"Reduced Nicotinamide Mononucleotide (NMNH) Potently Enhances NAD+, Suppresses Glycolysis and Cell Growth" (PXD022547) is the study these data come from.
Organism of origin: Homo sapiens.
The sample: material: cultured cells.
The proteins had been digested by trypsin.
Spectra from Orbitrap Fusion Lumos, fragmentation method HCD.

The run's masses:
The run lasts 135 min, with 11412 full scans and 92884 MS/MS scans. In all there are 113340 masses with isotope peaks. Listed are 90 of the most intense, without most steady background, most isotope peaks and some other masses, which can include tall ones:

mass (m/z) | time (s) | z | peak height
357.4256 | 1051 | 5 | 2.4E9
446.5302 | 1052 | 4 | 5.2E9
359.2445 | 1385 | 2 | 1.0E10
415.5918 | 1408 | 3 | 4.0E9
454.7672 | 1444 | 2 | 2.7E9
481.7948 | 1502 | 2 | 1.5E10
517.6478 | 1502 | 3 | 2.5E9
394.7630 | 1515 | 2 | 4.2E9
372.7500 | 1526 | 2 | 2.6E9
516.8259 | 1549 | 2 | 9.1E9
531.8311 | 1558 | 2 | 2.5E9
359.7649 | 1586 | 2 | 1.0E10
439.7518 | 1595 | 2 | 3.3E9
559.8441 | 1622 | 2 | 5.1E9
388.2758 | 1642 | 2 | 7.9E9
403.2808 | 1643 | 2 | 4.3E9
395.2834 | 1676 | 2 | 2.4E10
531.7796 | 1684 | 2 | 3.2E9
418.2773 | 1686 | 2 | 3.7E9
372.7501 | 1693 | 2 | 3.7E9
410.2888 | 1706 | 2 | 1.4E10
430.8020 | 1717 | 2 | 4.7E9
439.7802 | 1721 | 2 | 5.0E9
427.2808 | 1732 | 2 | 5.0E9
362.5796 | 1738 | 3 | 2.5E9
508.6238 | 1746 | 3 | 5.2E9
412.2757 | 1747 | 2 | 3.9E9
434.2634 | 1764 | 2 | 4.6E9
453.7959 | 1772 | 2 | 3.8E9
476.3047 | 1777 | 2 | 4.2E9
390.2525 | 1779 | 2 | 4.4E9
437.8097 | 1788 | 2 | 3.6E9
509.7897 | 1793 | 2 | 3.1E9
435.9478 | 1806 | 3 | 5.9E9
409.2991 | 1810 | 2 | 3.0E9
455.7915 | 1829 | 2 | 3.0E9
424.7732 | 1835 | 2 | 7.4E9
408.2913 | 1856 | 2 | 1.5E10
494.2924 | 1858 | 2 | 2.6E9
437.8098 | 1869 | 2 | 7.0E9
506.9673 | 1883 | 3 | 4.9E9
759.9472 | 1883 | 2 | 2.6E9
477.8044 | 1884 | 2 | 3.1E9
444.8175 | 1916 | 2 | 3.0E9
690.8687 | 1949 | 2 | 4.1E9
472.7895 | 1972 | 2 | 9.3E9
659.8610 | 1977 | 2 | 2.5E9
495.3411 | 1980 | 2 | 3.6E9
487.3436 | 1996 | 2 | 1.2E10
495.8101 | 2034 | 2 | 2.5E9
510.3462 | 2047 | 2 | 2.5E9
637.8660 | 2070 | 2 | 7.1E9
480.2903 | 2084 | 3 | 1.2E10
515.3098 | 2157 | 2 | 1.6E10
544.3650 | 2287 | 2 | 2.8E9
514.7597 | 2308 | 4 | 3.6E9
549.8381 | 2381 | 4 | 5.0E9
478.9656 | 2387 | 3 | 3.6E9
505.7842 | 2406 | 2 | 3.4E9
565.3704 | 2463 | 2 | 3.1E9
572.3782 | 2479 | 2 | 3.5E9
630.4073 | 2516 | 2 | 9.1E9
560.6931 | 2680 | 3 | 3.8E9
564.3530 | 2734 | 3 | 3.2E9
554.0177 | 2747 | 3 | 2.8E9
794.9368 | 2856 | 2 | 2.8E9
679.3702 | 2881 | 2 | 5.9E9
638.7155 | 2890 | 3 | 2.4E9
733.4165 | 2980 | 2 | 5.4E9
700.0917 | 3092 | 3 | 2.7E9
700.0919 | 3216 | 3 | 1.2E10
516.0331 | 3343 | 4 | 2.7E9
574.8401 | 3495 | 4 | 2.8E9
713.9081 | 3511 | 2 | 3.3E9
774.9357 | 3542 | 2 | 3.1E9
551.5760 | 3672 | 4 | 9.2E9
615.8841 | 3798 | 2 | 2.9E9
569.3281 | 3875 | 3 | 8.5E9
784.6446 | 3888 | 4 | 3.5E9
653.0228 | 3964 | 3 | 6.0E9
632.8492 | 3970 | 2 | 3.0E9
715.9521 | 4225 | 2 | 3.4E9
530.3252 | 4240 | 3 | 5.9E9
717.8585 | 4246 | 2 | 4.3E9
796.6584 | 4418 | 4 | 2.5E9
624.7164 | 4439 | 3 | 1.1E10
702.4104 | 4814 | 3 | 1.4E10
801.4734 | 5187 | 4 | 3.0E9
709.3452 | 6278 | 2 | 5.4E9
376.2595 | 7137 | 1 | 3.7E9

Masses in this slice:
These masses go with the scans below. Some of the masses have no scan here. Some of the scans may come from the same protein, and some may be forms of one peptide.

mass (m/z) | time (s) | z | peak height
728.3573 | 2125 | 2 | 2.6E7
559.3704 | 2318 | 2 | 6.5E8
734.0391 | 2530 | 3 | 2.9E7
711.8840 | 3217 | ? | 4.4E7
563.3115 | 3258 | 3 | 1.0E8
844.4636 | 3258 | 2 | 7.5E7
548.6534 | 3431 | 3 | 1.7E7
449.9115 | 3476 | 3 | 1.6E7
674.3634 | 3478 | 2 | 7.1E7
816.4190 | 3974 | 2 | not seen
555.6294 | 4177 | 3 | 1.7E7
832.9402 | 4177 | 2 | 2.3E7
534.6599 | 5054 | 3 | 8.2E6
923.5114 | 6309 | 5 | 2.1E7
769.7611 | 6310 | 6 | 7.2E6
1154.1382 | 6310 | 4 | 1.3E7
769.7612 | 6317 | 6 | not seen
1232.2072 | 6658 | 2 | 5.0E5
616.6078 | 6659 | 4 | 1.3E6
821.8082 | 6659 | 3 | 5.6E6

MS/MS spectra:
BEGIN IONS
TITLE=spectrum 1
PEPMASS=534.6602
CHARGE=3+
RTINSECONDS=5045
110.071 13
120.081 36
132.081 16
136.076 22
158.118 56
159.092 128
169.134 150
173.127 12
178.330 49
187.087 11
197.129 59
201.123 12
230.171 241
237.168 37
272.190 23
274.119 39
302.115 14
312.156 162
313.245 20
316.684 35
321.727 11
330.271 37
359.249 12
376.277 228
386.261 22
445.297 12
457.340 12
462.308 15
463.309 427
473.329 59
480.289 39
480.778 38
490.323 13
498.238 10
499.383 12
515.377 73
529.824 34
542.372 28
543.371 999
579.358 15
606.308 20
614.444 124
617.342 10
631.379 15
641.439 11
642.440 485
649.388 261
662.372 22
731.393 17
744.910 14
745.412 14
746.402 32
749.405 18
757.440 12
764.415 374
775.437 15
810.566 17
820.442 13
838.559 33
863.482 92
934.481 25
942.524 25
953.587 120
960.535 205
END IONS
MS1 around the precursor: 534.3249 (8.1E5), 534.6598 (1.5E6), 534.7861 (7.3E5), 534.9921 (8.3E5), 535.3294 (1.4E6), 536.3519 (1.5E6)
Proposed peptides:
#1 [+229.1629]-IK[+72.0211]VPVDWSK[+229.1629] (prob. 75%)
From: Plastin-3 (PLS3, P13797), if the peptide is right
Marked peaks: 159.092 [imm W] | 169.134 [internal VP-CO] | 197.129 [internal VP] | 230.171 [whole tag] | 272.190 [b2++] | 274.119 [internal WS] | 302.115 [internal DW] | 312.156 [internal PVD] | 316.684 [y3-NH3++] | 321.727 [b3++] | 359.249 [y1-NH3+] | 376.277 [y1+] | 445.297 [y2-H2O+] | 463.309 [y2+] | 480.778 [y6++] | 498.238 [internal PVDW] | 515.377 [a2+] | 543.371 [b2+] | 614.444 [a3+] | 631.379 [y3-H2O+] | 642.440 [b3+] | 649.388 [y3+] | 746.402 [y4-H2O+] | 764.415 [y4+] | 810.566 [a5+] | 838.559 [b5+] | 863.482 [y5+] | 942.524 [y6-H2O+] | 953.587 [b6+] | 960.535 [y6+]

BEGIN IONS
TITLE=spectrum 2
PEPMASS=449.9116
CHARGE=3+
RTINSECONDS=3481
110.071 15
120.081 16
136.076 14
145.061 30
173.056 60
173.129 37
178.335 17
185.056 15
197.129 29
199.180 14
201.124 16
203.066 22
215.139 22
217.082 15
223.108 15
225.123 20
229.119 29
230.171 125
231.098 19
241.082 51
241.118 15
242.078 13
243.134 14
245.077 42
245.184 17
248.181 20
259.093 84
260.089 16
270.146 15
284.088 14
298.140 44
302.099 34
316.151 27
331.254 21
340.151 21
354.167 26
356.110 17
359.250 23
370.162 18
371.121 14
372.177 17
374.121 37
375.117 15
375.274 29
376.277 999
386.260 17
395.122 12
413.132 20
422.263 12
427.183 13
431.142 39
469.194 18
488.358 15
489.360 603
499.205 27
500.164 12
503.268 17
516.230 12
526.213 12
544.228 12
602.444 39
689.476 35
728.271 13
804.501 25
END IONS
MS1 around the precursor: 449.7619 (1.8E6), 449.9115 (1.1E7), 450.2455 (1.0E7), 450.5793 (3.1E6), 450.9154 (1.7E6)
Proposed peptides:
#1 GDEELDSLIK[+229.1629] (prob. 99%)
From: Histone H2A.Z (H2AZ1, P0C0S5) (or a close relative)
Marked peaks: 145.061 [a2+] | 173.056 [b2+] | 173.129 [internal SL-CO] | 185.056 [internal DS-H2O] | 201.124 [internal SL] | 203.066 [internal DS] | 215.139 [internal EL-CO] | 217.082 [internal DE-CO] | 225.123 [internal EL-H2O] | 229.119 [internal LD] | 230.171 [whole tag] | 231.098 [internal EE-CO] | 241.082 [internal EE-H2O] | 243.134 [internal EL] | 245.077 [internal DE] | 245.184 [y2++] | 259.093 [internal EE] | 284.088 [b3-H2O+] | 298.140 [internal LDS-H2O] | 302.099 [b3+] | 316.151 [internal LDS] | 354.167 [internal EEL-H2O] | 356.110 [internal DEE-H2O] | 359.250 [y1-NH3+] | 372.177 [internal EEL] | 374.121 [internal DEE] | 376.277 [y1+] | 413.132 [b4-H2O+] | 431.142 [b4+] | 489.360 [y2+] | 516.230 [a5+] | 526.213 [b5-H2O+] | 544.228 [b5+] | 602.444 [y3+] | 689.476 [y4+] | 728.271 [b7-H2O+] | 804.501 [y5+]

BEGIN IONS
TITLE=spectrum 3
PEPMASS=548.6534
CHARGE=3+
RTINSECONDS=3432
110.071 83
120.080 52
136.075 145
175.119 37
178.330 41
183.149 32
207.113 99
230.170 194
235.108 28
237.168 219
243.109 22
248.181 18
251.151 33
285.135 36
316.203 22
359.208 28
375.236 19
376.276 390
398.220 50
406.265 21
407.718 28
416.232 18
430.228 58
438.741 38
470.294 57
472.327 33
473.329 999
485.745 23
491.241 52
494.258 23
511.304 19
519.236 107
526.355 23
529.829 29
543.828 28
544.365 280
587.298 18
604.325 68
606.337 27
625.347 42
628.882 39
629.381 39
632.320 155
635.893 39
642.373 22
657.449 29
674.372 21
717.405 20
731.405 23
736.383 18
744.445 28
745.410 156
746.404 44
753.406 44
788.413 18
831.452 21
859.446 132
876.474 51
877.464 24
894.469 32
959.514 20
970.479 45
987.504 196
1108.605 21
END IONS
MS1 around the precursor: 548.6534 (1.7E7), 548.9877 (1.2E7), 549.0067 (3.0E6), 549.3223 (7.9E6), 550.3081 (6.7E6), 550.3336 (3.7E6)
Proposed peptides:
#1 AYFHLLNQIAPK[+229.1629] (prob. 99%)
From: Plastin-3 (PLS3, P13797) (or a close relative)
Marked peaks: 110.071 [imm H] | 120.080 [imm F] | 136.075 [imm Y] | 207.113 [a2+] | 230.170 [whole tag] | 235.108 [b2+] | 237.168 [y2++] | 243.109 [internal NQ] | 251.151 [internal HL] | 285.135 [internal FH] | 376.276 [y1+] | 398.220 [internal FHL] | 430.228 [b7++] | 473.329 [y2+] | 485.745 [b8-NH3++] | 491.241 [a4+] | 494.258 [b8++] | 511.304 [internal FHLL] | 519.236 [b4+] | 526.355 [y3-H2O+] | 544.365 [y3+] | 604.325 [a5+] | 632.320 [b5+] | 657.449 [y4+] | 717.405 [a6+] | 745.410 [b6+] | 831.452 [a7+] | 859.446 [b7+] | 959.514 [a8+] | 970.479 [b8-NH3+] | 987.504 [b8+]

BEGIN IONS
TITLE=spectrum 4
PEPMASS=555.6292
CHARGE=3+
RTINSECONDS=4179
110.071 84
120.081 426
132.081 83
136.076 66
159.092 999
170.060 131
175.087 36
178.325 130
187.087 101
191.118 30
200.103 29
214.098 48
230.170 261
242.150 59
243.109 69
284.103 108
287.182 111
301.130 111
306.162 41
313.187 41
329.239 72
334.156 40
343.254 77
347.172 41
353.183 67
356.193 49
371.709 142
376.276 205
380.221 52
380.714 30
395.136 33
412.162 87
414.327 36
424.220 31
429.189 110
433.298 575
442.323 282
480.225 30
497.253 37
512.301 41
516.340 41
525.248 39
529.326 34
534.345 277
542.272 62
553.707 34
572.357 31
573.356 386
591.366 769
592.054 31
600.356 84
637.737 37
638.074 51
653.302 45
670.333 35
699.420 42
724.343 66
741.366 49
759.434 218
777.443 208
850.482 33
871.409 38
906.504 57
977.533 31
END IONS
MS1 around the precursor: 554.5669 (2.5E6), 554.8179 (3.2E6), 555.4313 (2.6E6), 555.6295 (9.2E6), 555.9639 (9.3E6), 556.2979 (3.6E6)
Proposed peptides:
#1 WNQLQAFWGTGK[+229.1629] (prob. 99%)
From: Nucleoporin p54 (NUP54, Q7Z3B4)
Marked peaks: 120.081 [imm F] | 159.092 [imm W] | 200.103 [internal QA] | 230.170 [whole tag] | 242.150 [internal QL] | 243.109 [internal NQ] | 284.103 [b2-NH3+] | 287.182 [y4-H2O++] | 301.130 [b2+] | 306.162 [internal FW-CO] | 313.187 [internal LQA] | 334.156 [internal FW] | 347.172 [internal QAF] | 356.193 [internal NQL] | 376.276 [y1+] | 380.221 [y5-H2O++] | 380.714 [y5-NH3++] | 412.162 [b3-NH3+] | 429.189 [b3+] | 433.298 [y2+] | 516.340 [y3-H2O+] | 525.248 [b4-NH3+] | 534.345 [y3+] | 542.272 [b4+] | 573.356 [y4-H2O+] | 591.366 [y4+] | 653.302 [b5-NH3+] | 670.333 [b5+] | 724.343 [b6-NH3+] | 741.366 [b6+] | 759.434 [y5-H2O+] | 777.443 [y5+] | 871.409 [b7-NH3+] | 906.504 [y6-H2O+] | 977.533 [y7-H2O+]

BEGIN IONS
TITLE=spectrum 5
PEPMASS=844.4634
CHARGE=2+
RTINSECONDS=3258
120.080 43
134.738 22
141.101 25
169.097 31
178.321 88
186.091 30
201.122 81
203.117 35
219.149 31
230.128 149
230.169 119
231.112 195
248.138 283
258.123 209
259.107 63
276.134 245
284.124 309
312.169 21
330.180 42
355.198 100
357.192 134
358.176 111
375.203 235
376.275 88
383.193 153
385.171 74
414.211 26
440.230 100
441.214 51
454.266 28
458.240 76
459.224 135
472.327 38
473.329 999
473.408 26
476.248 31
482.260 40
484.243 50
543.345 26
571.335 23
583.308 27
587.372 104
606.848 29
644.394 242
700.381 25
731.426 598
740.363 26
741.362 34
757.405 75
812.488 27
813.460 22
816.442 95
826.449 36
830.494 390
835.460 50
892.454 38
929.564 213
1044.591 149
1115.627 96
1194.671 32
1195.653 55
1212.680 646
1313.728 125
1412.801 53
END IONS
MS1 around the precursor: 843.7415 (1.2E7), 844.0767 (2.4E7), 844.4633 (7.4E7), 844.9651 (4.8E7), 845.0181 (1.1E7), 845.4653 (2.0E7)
Proposed peptides:
#1 QFVTPADVVSGNPK[+229.1629] (prob. 99%)
From: Plastin-3 (PLS3, P13797) (or a close relative)
Marked peaks: 120.080 [imm F] | 141.101 [internal PA-CO] | 169.097 [internal PA] | 201.122 [internal VT] | 230.169 [whole tag] | 248.138 [a2+] | 258.123 [b2-H2O+] | 259.107 [b2-NH3+] | 276.134 [b2+] | 284.124 [internal PAD] | 357.192 [b3-H2O+] | 358.176 [b3-NH3+] | 375.203 [b3+] | 376.275 [y1+] | 383.193 [internal PADV] | 385.171 [internal TPAD] | 458.240 [b4-H2O+] | 459.224 [b4-NH3+] | 473.329 [y2+] | 476.248 [b4+] | 482.260 [internal PADVV] | 587.372 [y3+] | 606.848 [y10++] | 644.394 [y4+] | 731.426 [y5+] | 741.362 [b7-H2O+] | 812.488 [y6-H2O+] | 830.494 [y6+] | 835.460 [prec-H2O++] | 929.564 [y7+] | 1044.591 [y8+] | 1115.627 [y9+] | 1194.671 [y10-H2O+] | 1195.653 [y10-NH3+] | 1212.680 [y10+] | 1313.728 [y11+] | 1412.801 [y12+]

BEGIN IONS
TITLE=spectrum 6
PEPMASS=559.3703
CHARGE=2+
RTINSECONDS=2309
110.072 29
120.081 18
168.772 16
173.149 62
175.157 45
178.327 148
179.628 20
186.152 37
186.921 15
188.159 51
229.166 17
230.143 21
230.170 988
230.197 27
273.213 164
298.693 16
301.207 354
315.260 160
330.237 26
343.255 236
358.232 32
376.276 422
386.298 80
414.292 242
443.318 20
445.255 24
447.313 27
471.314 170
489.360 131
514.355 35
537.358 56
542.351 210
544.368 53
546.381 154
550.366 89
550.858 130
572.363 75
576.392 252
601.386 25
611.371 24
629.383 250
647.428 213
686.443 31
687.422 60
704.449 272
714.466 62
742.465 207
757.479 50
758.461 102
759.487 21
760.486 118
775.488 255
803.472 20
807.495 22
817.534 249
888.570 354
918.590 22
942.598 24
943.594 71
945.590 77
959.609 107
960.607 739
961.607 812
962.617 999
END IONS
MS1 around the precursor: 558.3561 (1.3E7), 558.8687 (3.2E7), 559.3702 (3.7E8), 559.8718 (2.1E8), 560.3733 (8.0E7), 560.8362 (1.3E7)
Proposed peptides:
#1 [+229.1629]-LAGASLK[+229.1629] (prob. 40%)
#2 [+229.1629]-LGAASLK[+229.1629] (prob. 20%)
Marked peaks, assuming the first: 230.170 [whole tag] | 315.260 [a1+] | 343.255 [b1+] | 376.276 [y1+] | 386.298 [a2+] | 414.292 [b2+] | 443.318 [a3+] | 471.314 [b3+] | 489.360 [y2+] | 514.355 [a4+] | 542.351 [b4+] | 550.366 [prec-H2O++] | 550.858 [prec-NH3++] | 576.392 [y3+] | 601.386 [a5+] | 611.371 [b5-H2O+] | 629.383 [b5+] | 647.428 [y4+] | 686.443 [y5-H2O+] | 687.422 [y5-NH3+] | 704.449 [y5+] | 742.465 [b6+] | 757.479 [y6-H2O+] | 758.461 [y6-NH3+] | 775.488 [y6+]

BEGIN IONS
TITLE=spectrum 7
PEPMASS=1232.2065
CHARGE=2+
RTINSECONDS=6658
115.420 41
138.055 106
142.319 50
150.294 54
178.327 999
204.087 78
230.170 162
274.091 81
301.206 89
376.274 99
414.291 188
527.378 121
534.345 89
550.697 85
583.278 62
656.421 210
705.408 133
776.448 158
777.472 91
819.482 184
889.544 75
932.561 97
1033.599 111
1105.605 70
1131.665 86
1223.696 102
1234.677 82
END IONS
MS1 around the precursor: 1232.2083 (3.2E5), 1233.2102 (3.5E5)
Proposed peptides:
#1 [+229.1629]-AILEYLTAEVLELAGNASK[+229.1629] (prob. 99%)
From: Histone H2A.Z (H2AZ1, P0C0S5) (or a close relative)
Marked peaks: 230.170 [whole tag] | 301.206 [b1+] | 376.274 [y1+] | 414.291 [b2+] | 527.378 [b3+] | 534.345 [y3+] | 656.421 [b4+] | 705.408 [y5+] | 776.448 [y6+] | 819.482 [b5+] | 889.544 [y7+] | 932.561 [b6+] | 1033.599 [b7+] | 1131.665 [y9+] | 1223.696 [prec-NH3++]

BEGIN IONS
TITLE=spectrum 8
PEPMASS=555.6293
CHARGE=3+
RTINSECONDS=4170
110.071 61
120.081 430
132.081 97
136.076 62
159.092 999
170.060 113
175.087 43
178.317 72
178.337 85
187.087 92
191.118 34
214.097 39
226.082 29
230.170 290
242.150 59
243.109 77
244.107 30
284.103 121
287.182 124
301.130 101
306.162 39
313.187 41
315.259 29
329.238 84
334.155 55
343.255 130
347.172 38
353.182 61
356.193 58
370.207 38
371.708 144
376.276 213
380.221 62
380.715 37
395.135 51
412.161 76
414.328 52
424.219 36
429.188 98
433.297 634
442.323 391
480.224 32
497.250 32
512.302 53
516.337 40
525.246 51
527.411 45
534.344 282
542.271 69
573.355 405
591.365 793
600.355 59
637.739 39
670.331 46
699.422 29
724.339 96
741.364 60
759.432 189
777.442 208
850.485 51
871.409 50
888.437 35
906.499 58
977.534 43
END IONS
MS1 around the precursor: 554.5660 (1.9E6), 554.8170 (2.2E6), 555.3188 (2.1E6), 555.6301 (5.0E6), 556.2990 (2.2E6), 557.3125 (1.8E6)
Same precursor as scan 4 and at about the same time. Recurring here: that scan's b4+, b5+, b6+, y1+, y2+, y3+, y4+ and y5+.
Proposed peptides:
#1 WNQLQAFWGTGK[+229.1629] (prob. 99%)
From: Nucleoporin p54 (NUP54, Q7Z3B4)
Marked peaks: 120.081 [imm F] | 159.092 [imm W] | 230.170 [whole tag] | 242.150 [internal QL] | 243.109 [internal NQ] | 244.107 [internal WG] | 284.103 [b2-NH3+] | 287.182 [y4-H2O++] | 301.130 [b2+] | 306.162 [internal FW-CO] | 313.187 [internal LQA] | 334.155 [internal FW] | 347.172 [internal QAF] | 356.193 [internal NQL] | 370.207 [internal QLQ] | 376.276 [y1+] | 380.221 [y5-H2O++] | 380.715 [y5-NH3++] | 412.161 [b3-NH3+] | 429.188 [b3+] | 433.297 [y2+] | 516.337 [y3-H2O+] | 525.246 [b4-NH3+] | 534.344 [y3+] | 542.271 [b4+] | 573.355 [y4-H2O+] | 591.365 [y4+] | 670.331 [b5+] | 724.339 [b6-NH3+] | 741.364 [b6+] | 759.432 [y5-H2O+] | 777.442 [y5+] | 871.409 [b7-NH3+] | 888.437 [b7+] | 906.499 [y6-H2O+] | 977.534 [y7-H2O+]

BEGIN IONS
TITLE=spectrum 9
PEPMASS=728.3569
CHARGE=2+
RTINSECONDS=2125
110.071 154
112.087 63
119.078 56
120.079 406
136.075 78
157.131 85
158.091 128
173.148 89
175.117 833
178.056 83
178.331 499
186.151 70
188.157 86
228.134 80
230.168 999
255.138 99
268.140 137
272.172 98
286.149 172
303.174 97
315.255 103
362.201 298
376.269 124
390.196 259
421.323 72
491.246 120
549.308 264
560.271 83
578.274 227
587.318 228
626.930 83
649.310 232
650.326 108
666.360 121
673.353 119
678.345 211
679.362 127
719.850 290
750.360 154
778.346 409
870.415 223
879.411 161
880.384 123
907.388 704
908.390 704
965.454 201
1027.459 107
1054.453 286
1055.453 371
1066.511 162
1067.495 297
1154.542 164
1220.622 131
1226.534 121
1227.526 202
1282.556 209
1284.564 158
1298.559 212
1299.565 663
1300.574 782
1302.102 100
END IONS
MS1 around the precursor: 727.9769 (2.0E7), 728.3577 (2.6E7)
Proposed peptides:
#1 [+229.1629]-C[+57.0215]TSAEEFVQR (prob. 99%)
From: Pre-mRNA-splicing factor ATP-dependent RNA helicase DHX16 (DHX16, O60231)
Marked peaks: 112.087 [imm R-NH3] | 120.079 [imm F] | 158.091 [y1-NH3+] | 175.117 [y1+] | 230.168 [whole tag] | 286.149 [y2-NH3+] | 303.174 [y2+] | 362.201 [a1+] | 390.196 [b1+] | 491.246 [b2+] | 549.308 [y4+] | 560.271 [b3-H2O+] | 578.274 [b3+] | 649.310 [b4+] | 678.345 [y5+] | 750.360 [a5+] | 778.346 [b5+] | 907.388 [b6+] | 908.390 [b6+ M+1] | 965.454 [y8+] | 1054.453 [b7+] | 1055.453 [b7+ M+1] | 1066.511 [y9+]

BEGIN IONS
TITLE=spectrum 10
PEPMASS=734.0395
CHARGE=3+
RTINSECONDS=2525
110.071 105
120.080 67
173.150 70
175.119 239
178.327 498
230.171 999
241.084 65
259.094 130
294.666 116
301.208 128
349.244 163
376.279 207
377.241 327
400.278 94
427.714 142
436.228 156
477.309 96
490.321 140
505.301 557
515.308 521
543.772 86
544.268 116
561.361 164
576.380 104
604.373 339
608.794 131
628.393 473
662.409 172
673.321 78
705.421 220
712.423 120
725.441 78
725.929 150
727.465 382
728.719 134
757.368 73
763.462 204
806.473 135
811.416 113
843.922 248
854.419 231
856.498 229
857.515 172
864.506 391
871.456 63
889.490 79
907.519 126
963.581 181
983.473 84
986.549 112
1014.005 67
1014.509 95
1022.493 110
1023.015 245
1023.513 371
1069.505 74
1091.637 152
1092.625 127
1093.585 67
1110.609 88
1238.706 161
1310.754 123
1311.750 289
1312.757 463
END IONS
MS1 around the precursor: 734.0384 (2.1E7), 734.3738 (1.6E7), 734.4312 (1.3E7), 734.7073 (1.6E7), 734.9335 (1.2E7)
Proposed peptides:
#1 [+229.1629]-AVDLVEEESGAPGEEQRR (prob. 99%)
From: Pre-mRNA-splicing factor ATP-dependent RNA helicase DHX16 (DHX16, O60231)
Marked peaks: 175.119 [y1+] | 230.171 [whole tag] | 294.666 [y4++] | 301.208 [b1+] | 400.278 [b2+] | 427.714 [y7-NH3++] | 436.228 [y7++] | 515.308 [b3+] | 543.772 [y10++] | 628.393 [b4+] | 727.465 [b5+] | 757.368 [y6-NH3+] | 854.419 [y7-NH3+] | 856.498 [b6+] | 871.456 [y7+] | 1069.505 [y10-NH3+]

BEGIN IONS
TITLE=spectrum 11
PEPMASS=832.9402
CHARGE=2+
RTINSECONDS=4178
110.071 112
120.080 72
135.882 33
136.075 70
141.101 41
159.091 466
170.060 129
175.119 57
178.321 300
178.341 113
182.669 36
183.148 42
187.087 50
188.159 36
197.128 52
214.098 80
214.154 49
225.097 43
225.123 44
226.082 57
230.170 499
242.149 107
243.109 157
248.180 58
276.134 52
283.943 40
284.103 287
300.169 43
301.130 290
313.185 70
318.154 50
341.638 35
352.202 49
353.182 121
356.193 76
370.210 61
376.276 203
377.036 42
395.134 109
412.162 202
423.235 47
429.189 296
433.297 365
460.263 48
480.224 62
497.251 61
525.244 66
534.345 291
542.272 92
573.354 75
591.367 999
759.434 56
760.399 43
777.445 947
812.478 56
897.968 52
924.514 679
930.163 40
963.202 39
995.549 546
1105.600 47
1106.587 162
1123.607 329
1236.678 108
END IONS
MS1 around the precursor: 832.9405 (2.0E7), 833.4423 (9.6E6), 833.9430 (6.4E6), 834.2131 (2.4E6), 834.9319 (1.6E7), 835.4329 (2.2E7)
The same neutral mass as scan 4, at another charge and at about the same time. The peaks in common include that scan's b2+, b3+, b4+, y1+, y2+, y3+, y4+ and y5+.
Proposed peptides:
#1 WNQLQAFWGTGK[+229.1629] (prob. 99%)
From: Nucleoporin p54 (NUP54, Q7Z3B4)
Marked peaks: 120.080 [imm F] | 159.091 [imm W] | 214.154 [internal QL-CO] | 230.170 [whole tag] | 242.149 [internal QL] | 243.109 [internal NQ] | 284.103 [b2-NH3+] | 301.130 [b2+] | 313.185 [internal LQA] | 356.193 [internal NQL] | 370.210 [internal QLQ] | 376.276 [y1+] | 412.162 [b3-NH3+] | 429.189 [b3+] | 433.297 [y2+] | 525.244 [b4-NH3+] | 534.345 [y3+] | 542.272 [b4+] | 573.354 [y4-H2O+] | 591.367 [y4+] | 759.434 [y5-H2O+] | 777.445 [y5+] | 924.514 [y6+] | 995.549 [y7+] | 1105.600 [y8-H2O+] | 1106.587 [y8-NH3+] | 1123.607 [y8+]

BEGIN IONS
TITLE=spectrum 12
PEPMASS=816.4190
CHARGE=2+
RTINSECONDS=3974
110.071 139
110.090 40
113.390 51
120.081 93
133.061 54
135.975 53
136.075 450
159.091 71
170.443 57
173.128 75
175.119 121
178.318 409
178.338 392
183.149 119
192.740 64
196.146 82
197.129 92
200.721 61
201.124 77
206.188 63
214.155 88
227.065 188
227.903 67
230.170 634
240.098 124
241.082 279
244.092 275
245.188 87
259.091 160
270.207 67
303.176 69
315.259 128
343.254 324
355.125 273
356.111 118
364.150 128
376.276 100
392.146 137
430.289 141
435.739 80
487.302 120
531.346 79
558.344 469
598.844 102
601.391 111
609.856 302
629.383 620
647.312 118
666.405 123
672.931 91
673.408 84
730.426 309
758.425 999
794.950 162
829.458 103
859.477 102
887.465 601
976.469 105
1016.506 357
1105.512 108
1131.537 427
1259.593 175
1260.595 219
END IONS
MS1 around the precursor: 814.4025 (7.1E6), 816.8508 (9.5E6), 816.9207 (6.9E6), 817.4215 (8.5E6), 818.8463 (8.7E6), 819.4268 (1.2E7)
Proposed peptides:
#1 [+229.1629]-ISQAEEEDQQLL (prob. 99%)
From: Adenosine 5'-monophosphoramidase HINT2 (HINT2, Q9BX68)
Marked peaks: 230.170 [whole tag] | 245.188 [y2+] | 315.259 [a1+] | 343.254 [b1+] | 430.289 [b2+] | 558.344 [b3+] | 601.391 [a4+] | 629.383 [b4+] | 730.426 [a5+] | 758.425 [b5+] | 859.477 [a6+] | 887.465 [b6+] | 1016.506 [b7+] | 1131.537 [b8+] | 1259.593 [b9+] | 1260.595 [b9+ M+1]

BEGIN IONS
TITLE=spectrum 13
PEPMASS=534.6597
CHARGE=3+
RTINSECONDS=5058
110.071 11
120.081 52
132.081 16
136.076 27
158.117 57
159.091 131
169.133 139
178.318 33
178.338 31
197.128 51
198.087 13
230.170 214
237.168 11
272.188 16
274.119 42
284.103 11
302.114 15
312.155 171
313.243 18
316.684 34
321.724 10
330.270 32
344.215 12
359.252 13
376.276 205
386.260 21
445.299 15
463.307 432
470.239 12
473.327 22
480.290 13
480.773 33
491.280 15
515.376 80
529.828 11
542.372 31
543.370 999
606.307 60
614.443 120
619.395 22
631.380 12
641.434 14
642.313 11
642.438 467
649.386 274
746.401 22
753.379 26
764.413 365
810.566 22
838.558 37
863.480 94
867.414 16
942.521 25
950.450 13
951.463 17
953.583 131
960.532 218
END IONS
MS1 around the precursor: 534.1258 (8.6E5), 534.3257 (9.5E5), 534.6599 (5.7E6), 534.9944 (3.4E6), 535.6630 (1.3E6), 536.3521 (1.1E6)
Proposed peptides:
#1 [+229.1629]-IK[+72.0211]VPVDWSK[+229.1629] (prob. 75%)
From: Plastin-3 (PLS3, P13797), if the peptide is right
Marked peaks: 159.091 [imm W] | 169.133 [internal VP-CO] | 197.128 [internal VP] | 230.170 [whole tag] | 272.188 [b2++] | 274.119 [internal WS] | 302.114 [internal DW] | 312.155 [internal PVD] | 316.684 [y3-NH3++] | 321.724 [b3++] | 359.252 [y1-NH3+] | 376.276 [y1+] | 445.299 [y2-H2O+] | 463.307 [y2+] | 480.773 [y6++] | 515.376 [a2+] | 543.370 [b2+] | 614.443 [a3+] | 631.380 [y3-H2O+] | 642.438 [b3+] | 649.386 [y3+] | 746.401 [y4-H2O+] | 764.413 [y4+] | 810.566 [a5+] | 838.558 [b5+] | 863.480 [y5+] | 942.521 [y6-H2O+] | 953.583 [b6+] | 960.532 [y6+]

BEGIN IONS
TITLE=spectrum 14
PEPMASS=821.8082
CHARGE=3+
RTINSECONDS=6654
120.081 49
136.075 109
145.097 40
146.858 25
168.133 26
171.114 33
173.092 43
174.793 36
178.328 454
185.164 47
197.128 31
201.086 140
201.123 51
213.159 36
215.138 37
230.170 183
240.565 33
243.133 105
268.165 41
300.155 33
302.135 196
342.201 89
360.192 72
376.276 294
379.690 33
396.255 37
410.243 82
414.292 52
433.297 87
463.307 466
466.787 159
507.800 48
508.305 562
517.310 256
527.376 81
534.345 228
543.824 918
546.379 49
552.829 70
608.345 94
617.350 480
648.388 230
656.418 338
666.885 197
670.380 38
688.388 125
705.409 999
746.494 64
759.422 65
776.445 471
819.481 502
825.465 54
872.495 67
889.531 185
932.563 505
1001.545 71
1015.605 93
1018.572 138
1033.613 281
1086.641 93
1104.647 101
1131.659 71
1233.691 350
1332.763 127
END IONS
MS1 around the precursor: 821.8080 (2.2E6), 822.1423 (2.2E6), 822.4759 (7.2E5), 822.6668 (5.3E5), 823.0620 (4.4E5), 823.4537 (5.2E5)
The same neutral mass as scan 7, in a different charge state and at about the same time. The peaks in common include that scan's b6+, b7+, y1+, y3+, y5+, y6+, y7+ and y9+.
Proposed peptides:
#1 [+229.1629]-AILEYLTAEVLELAGNASK[+229.1629] (prob. 99%)
From: Histone H2A.Z (H2AZ1, P0C0S5) (or a close relative)
Marked peaks: 136.075 [imm Y] | 145.097 [internal TA-CO] | 173.092 [internal TA] | 185.164 [internal VL-CO] | 197.128 [internal LT-H2O] | 201.086 [internal AE] | 213.159 [internal VL] | 215.138 [internal LT] | 230.170 [whole tag] | 243.133 [internal LE] | 300.155 [internal AEV] | 302.135 [internal TAE] | 342.201 [internal EVL] | 376.276 [y1+] | 414.292 [b2+] | 463.307 [y2+] | 527.376 [b3+] | 534.345 [y3+] | 648.388 [y4+] | 656.418 [b4+] | 688.388 [y5-NH3+] | 705.409 [y5+] | 759.422 [y6-NH3+] | 776.445 [y6+] | 819.481 [b5+] | 889.531 [y7+] | 932.563 [b6+] | 1001.545 [y8-NH3+] | 1015.605 [b7-H2O+] | 1018.572 [y8+] | 1033.613 [b7+] | 1086.641 [b8-H2O+] | 1104.647 [b8+] | 1131.659 [y9+] | 1233.691 [b9+] | 1332.763 [b10+]

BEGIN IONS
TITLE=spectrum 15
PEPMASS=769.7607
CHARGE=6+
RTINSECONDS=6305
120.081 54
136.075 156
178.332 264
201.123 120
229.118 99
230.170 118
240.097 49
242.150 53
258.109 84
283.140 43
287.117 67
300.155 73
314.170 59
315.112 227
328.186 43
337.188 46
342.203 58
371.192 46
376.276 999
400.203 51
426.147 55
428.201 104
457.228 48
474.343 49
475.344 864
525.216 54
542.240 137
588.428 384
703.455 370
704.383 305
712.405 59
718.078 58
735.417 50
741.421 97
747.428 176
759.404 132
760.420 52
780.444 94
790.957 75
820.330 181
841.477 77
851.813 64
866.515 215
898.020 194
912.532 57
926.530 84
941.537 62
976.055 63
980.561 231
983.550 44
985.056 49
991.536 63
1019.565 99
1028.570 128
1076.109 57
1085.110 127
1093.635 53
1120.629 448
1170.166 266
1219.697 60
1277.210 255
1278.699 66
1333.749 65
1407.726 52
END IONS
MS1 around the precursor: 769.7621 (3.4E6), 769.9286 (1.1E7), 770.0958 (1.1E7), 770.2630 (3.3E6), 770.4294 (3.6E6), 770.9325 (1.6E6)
Proposed peptides:
#1 STSIQSFK[+229.1629]DK[+229.1629]TISSSLAVVDLIDAIQPGC[+57.0215]INYDLVK[+229.1629] (prob. 99%)
From: Plastin-3 (PLS3, P13797)
Marked peaks: 120.081 [imm F] | 136.075 [imm Y] | 201.123 [internal SI] | 229.118 [internal DL] | 230.170 [whole tag] | 242.150 [internal IQ] | 258.109 [b3-H2O+] | 283.140 [internal QPG] | 300.155 [internal IDA] | 314.170 [internal VVD] | 315.112 [internal PGC[+57.0215]] | 328.186 [internal VDL] | 342.203 [internal DLI] | 371.192 [b4-H2O+] | 376.276 [y1+] | 457.228 [internal DLID] | 475.344 [y2+] | 542.240 [internal PGC[+57.0215]IN] | 588.428 [y3+] | 703.455 [y4+] | 704.383 [y10++] | 747.428 [b17+++] | 759.404 [y11-H2O++] | 780.444 [b18+++] | 790.957 [b10++] | 841.477 [b11++] | 851.813 [b20+++] | 866.515 [y5+] | 898.020 [b12++] | 941.537 [b13++] | 976.055 [b14-H2O++] | 980.561 [y6+] | 985.056 [b14++] | 1019.565 [b15-H2O++] | 1028.570 [b15++] | 1076.109 [b16-H2O++] | 1085.110 [b16++] | 1093.635 [y7+] | 1120.629 [b17++] | 1170.166 [b18++] | 1219.697 [b19++] | 1277.210 [b20++] | 1333.749 [b21++]

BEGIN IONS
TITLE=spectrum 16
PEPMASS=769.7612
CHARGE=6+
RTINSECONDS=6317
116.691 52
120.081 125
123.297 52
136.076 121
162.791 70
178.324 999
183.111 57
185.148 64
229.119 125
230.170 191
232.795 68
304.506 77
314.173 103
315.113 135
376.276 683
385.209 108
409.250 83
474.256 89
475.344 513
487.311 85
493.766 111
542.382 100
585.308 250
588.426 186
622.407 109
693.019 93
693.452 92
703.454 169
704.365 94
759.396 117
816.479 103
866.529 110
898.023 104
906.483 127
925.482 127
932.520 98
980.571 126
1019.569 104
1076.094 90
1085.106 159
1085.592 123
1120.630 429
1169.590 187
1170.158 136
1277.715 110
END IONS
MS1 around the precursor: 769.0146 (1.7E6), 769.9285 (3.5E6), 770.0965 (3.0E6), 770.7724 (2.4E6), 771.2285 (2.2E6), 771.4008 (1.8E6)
Same precursor as scan 15 and at about the same time. Shared peaks include scan 15's b17++, b18++, y1+, y2+, y3+, y4+, y5+ and y6+.
Proposed peptides:
#1 STSIQSFK[+229.1629]DK[+229.1629]TISSSLAVVDLIDAIQPGC[+57.0215]INYDLVK[+229.1629] (prob. 90%)
From: Plastin-3 (PLS3, P13797)
Marked peaks: 120.081 [imm F] | 136.076 [imm Y] | 229.119 [internal DL] | 230.170 [whole tag] | 314.173 [internal VVD] | 315.113 [internal PGC[+57.0215]] | 376.276 [y1+] | 385.209 [internal AVVD] | 475.344 [y2+] | 588.426 [y3+] | 703.454 [y4+] | 704.365 [y10++] | 759.396 [y11-H2O++] | 866.529 [y5+] | 898.023 [b12++] | 932.520 [b13-H2O++] | 980.571 [y6+] | 1019.569 [b15-H2O++] | 1076.094 [b16-H2O++] | 1085.106 [b16++] | 1120.630 [b17++] | 1170.158 [b18++]

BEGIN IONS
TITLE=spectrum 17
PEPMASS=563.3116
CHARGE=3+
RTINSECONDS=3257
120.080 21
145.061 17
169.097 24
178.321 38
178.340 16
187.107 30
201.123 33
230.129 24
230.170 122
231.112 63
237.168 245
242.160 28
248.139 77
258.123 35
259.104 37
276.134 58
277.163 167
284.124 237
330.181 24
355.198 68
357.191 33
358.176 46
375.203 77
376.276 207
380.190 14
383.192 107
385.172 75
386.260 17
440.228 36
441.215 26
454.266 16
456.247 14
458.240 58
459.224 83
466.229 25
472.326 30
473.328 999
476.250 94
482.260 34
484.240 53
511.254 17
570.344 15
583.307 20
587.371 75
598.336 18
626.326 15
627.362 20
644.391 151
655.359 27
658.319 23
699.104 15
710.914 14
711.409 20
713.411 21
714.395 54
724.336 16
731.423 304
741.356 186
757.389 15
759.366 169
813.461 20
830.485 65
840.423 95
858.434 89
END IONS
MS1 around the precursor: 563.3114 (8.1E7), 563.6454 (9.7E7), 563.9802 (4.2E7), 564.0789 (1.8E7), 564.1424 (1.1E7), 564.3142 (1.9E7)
The same neutral mass as scan 5, at another charge and at about the same time. The peaks in common include scan 5's b3+, b4+, y1+, y2+, y3+, y4+, y5+ and y6+.
Proposed peptides:
#1 QFVTPADVVSGNPK[+229.1629] (prob. 99%)
From: Plastin-3 (PLS3, P13797) (or a close relative)
Marked peaks: 120.080 [imm F] | 145.061 [internal SG] | 169.097 [internal PA] | 187.107 [internal VS] | 201.123 [internal VT] | 230.170 [whole tag] | 237.168 [y2++] | 248.139 [a2+] | 258.123 [b2-H2O+] | 259.104 [b2-NH3+] | 276.134 [b2+] | 284.124 [internal PAD] | 357.191 [b3-H2O+] | 358.176 [b3-NH3+] | 375.203 [b3+] | 376.276 [y1+] | 383.192 [internal PADV] | 385.172 [internal TPAD] | 458.240 [b4-H2O+] | 459.224 [b4-NH3+] | 473.328 [y2+] | 476.250 [b4+] | 482.260 [internal PADVV] | 570.344 [y3-NH3+] | 587.371 [y3+] | 626.326 [b6-H2O+] | 627.362 [y4-NH3+] | 644.391 [y4+] | 713.411 [y5-H2O+] | 714.395 [y5-NH3+] | 731.423 [y5+] | 741.356 [b7-H2O+] | 759.366 [b7+] | 813.461 [y6-NH3+] | 830.485 [y6+] | 840.423 [b8-H2O+] | 858.434 [b8+]

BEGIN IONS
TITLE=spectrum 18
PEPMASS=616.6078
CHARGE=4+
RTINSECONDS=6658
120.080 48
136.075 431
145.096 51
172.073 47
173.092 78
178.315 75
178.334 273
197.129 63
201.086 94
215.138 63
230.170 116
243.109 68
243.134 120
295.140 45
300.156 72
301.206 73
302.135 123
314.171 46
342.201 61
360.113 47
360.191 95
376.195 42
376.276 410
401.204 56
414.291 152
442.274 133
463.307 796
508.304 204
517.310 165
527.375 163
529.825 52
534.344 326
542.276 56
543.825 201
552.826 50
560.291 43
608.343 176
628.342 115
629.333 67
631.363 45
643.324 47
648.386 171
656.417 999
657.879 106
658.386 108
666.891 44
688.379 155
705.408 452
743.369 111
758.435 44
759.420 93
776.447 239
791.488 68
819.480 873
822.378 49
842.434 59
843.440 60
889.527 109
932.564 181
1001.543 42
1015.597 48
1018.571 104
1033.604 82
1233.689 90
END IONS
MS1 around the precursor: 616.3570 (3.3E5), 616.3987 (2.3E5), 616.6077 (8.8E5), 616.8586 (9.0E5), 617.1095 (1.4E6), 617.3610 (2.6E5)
The same neutral mass as scan 14, at another charge and at about the same time. Recurring here: that scan's y1+, y2+, y3+, y4+, y5+, y6+, y7+ and y8+.
Proposed peptides:
#1 [+229.1629]-AILEYLTAEVLELAGNASK[+229.1629] (prob. 99%)
From: Histone H2A.Z (H2AZ1, P0C0S5) (or a close relative)
Marked peaks: 136.075 [imm Y] | 145.096 [internal TA-CO] | 172.073 [internal GN] | 173.092 [internal TA] | 197.129 [internal LT-H2O] | 201.086 [internal AE] | 215.138 [internal LT] | 230.170 [whole tag] | 243.109 [internal AGN] | 243.134 [internal LE] | 300.156 [internal AEV] | 301.206 [b1+] | 302.135 [internal TAE] | 314.171 [internal ELA] | 342.201 [internal EVL] | 376.276 [y1+] | 401.204 [internal TAEV] | 414.291 [b2+] | 463.307 [y2+] | 527.375 [b3+] | 534.344 [y3+] | 631.363 [y4-NH3+] | 648.386 [y4+] | 656.417 [b4+] | 688.379 [y5-NH3+] | 705.408 [y5+] | 758.435 [y6-H2O+] | 759.420 [y6-NH3+] | 776.447 [y6+] | 791.488 [a5+] | 819.480 [b5+] | 889.527 [y7+] | 932.564 [b6+] | 1001.543 [y8-NH3+] | 1015.597 [b7-H2O+] | 1018.571 [y8+] | 1033.604 [b7+] | 1233.689 [b9+]

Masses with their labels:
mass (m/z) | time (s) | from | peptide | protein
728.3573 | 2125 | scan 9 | [+229.1629]-C[+57.0215]TSAEEFVQR | DHX16
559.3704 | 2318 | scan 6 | [+229.1629]-LAGASLK[+229.1629] (only a guess) | -
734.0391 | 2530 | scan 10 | [+229.1629]-AVDLVEEESGAPGEEQRR | DHX16
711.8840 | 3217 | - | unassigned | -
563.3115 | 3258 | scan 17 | QFVTPADVVSGNPK[+229.1629] | PLS3 (or a close relative)
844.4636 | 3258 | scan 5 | QFVTPADVVSGNPK[+229.1629] | PLS3 (or a close relative)
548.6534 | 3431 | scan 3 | AYFHLLNQIAPK[+229.1629] | PLS3 (or a close relative)
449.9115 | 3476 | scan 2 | GDEELDSLIK[+229.1629] | H2AZ1 (or a close relative)
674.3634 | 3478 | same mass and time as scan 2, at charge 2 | GDEELDSLIK[+229.1629] | H2AZ1 (or a close relative)
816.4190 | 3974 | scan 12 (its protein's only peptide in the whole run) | [+229.1629]-ISQAEEEDQQLL | HINT2 (rests on one peptide)
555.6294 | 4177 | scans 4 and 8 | WNQLQAFWGTGK[+229.1629] | NUP54
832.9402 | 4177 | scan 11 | WNQLQAFWGTGK[+229.1629] | NUP54
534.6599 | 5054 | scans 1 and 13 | [+229.1629]-IK[+72.0211]VPVDWSK[+229.1629] (uncertain) | PLS3, if the peptide is right
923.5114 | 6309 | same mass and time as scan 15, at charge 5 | STSIQSFK[+229.1629]DK[+229.1629]TISSSLAVVDLIDAIQPGC[+57.0215]INYDLVK[+229.1629] | PLS3
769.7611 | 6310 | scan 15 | STSIQSFK[+229.1629]DK[+229.1629]TISSSLAVVDLIDAIQPGC[+57.0215]INYDLVK[+229.1629] | PLS3
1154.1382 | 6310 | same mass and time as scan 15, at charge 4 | STSIQSFK[+229.1629]DK[+229.1629]TISSSLAVVDLIDAIQPGC[+57.0215]INYDLVK[+229.1629] | PLS3
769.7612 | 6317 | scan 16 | STSIQSFK[+229.1629]DK[+229.1629]TISSSLAVVDLIDAIQPGC[+57.0215]INYDLVK[+229.1629] | PLS3
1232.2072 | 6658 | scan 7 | [+229.1629]-AILEYLTAEVLELAGNASK[+229.1629] | H2AZ1 (or a close relative)
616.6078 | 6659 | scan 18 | [+229.1629]-AILEYLTAEVLELAGNASK[+229.1629] | H2AZ1 (or a close relative)
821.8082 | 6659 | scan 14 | [+229.1629]-AILEYLTAEVLELAGNASK[+229.1629] | H2AZ1 (or a close relative)

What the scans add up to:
- Scans 2, 7, 14 and 18: 2 peptides of Histone H2A.Z (H2AZ1, P0C0S5). These scans cover residues 57-75 and 93-102 of its 128 residues. Each could also come from a close relative.
- Scans 3, 5, 15, 16 and 17: 3 peptides of Plastin-3 (PLS3, P13797). These scans cover residues 301-312, 351-364 and 538-573 of its 630 residues. 2 of the peptides could also come from a close relative. Scans 1 and 13 may belong here too.
- Scans 9 and 10: 2 peptides of Pre-mRNA-splicing factor ATP-dependent RNA helicase DHX16 (DHX16, O60231). These scans cover residues 37-46 and 311-328 of its 1041 residues.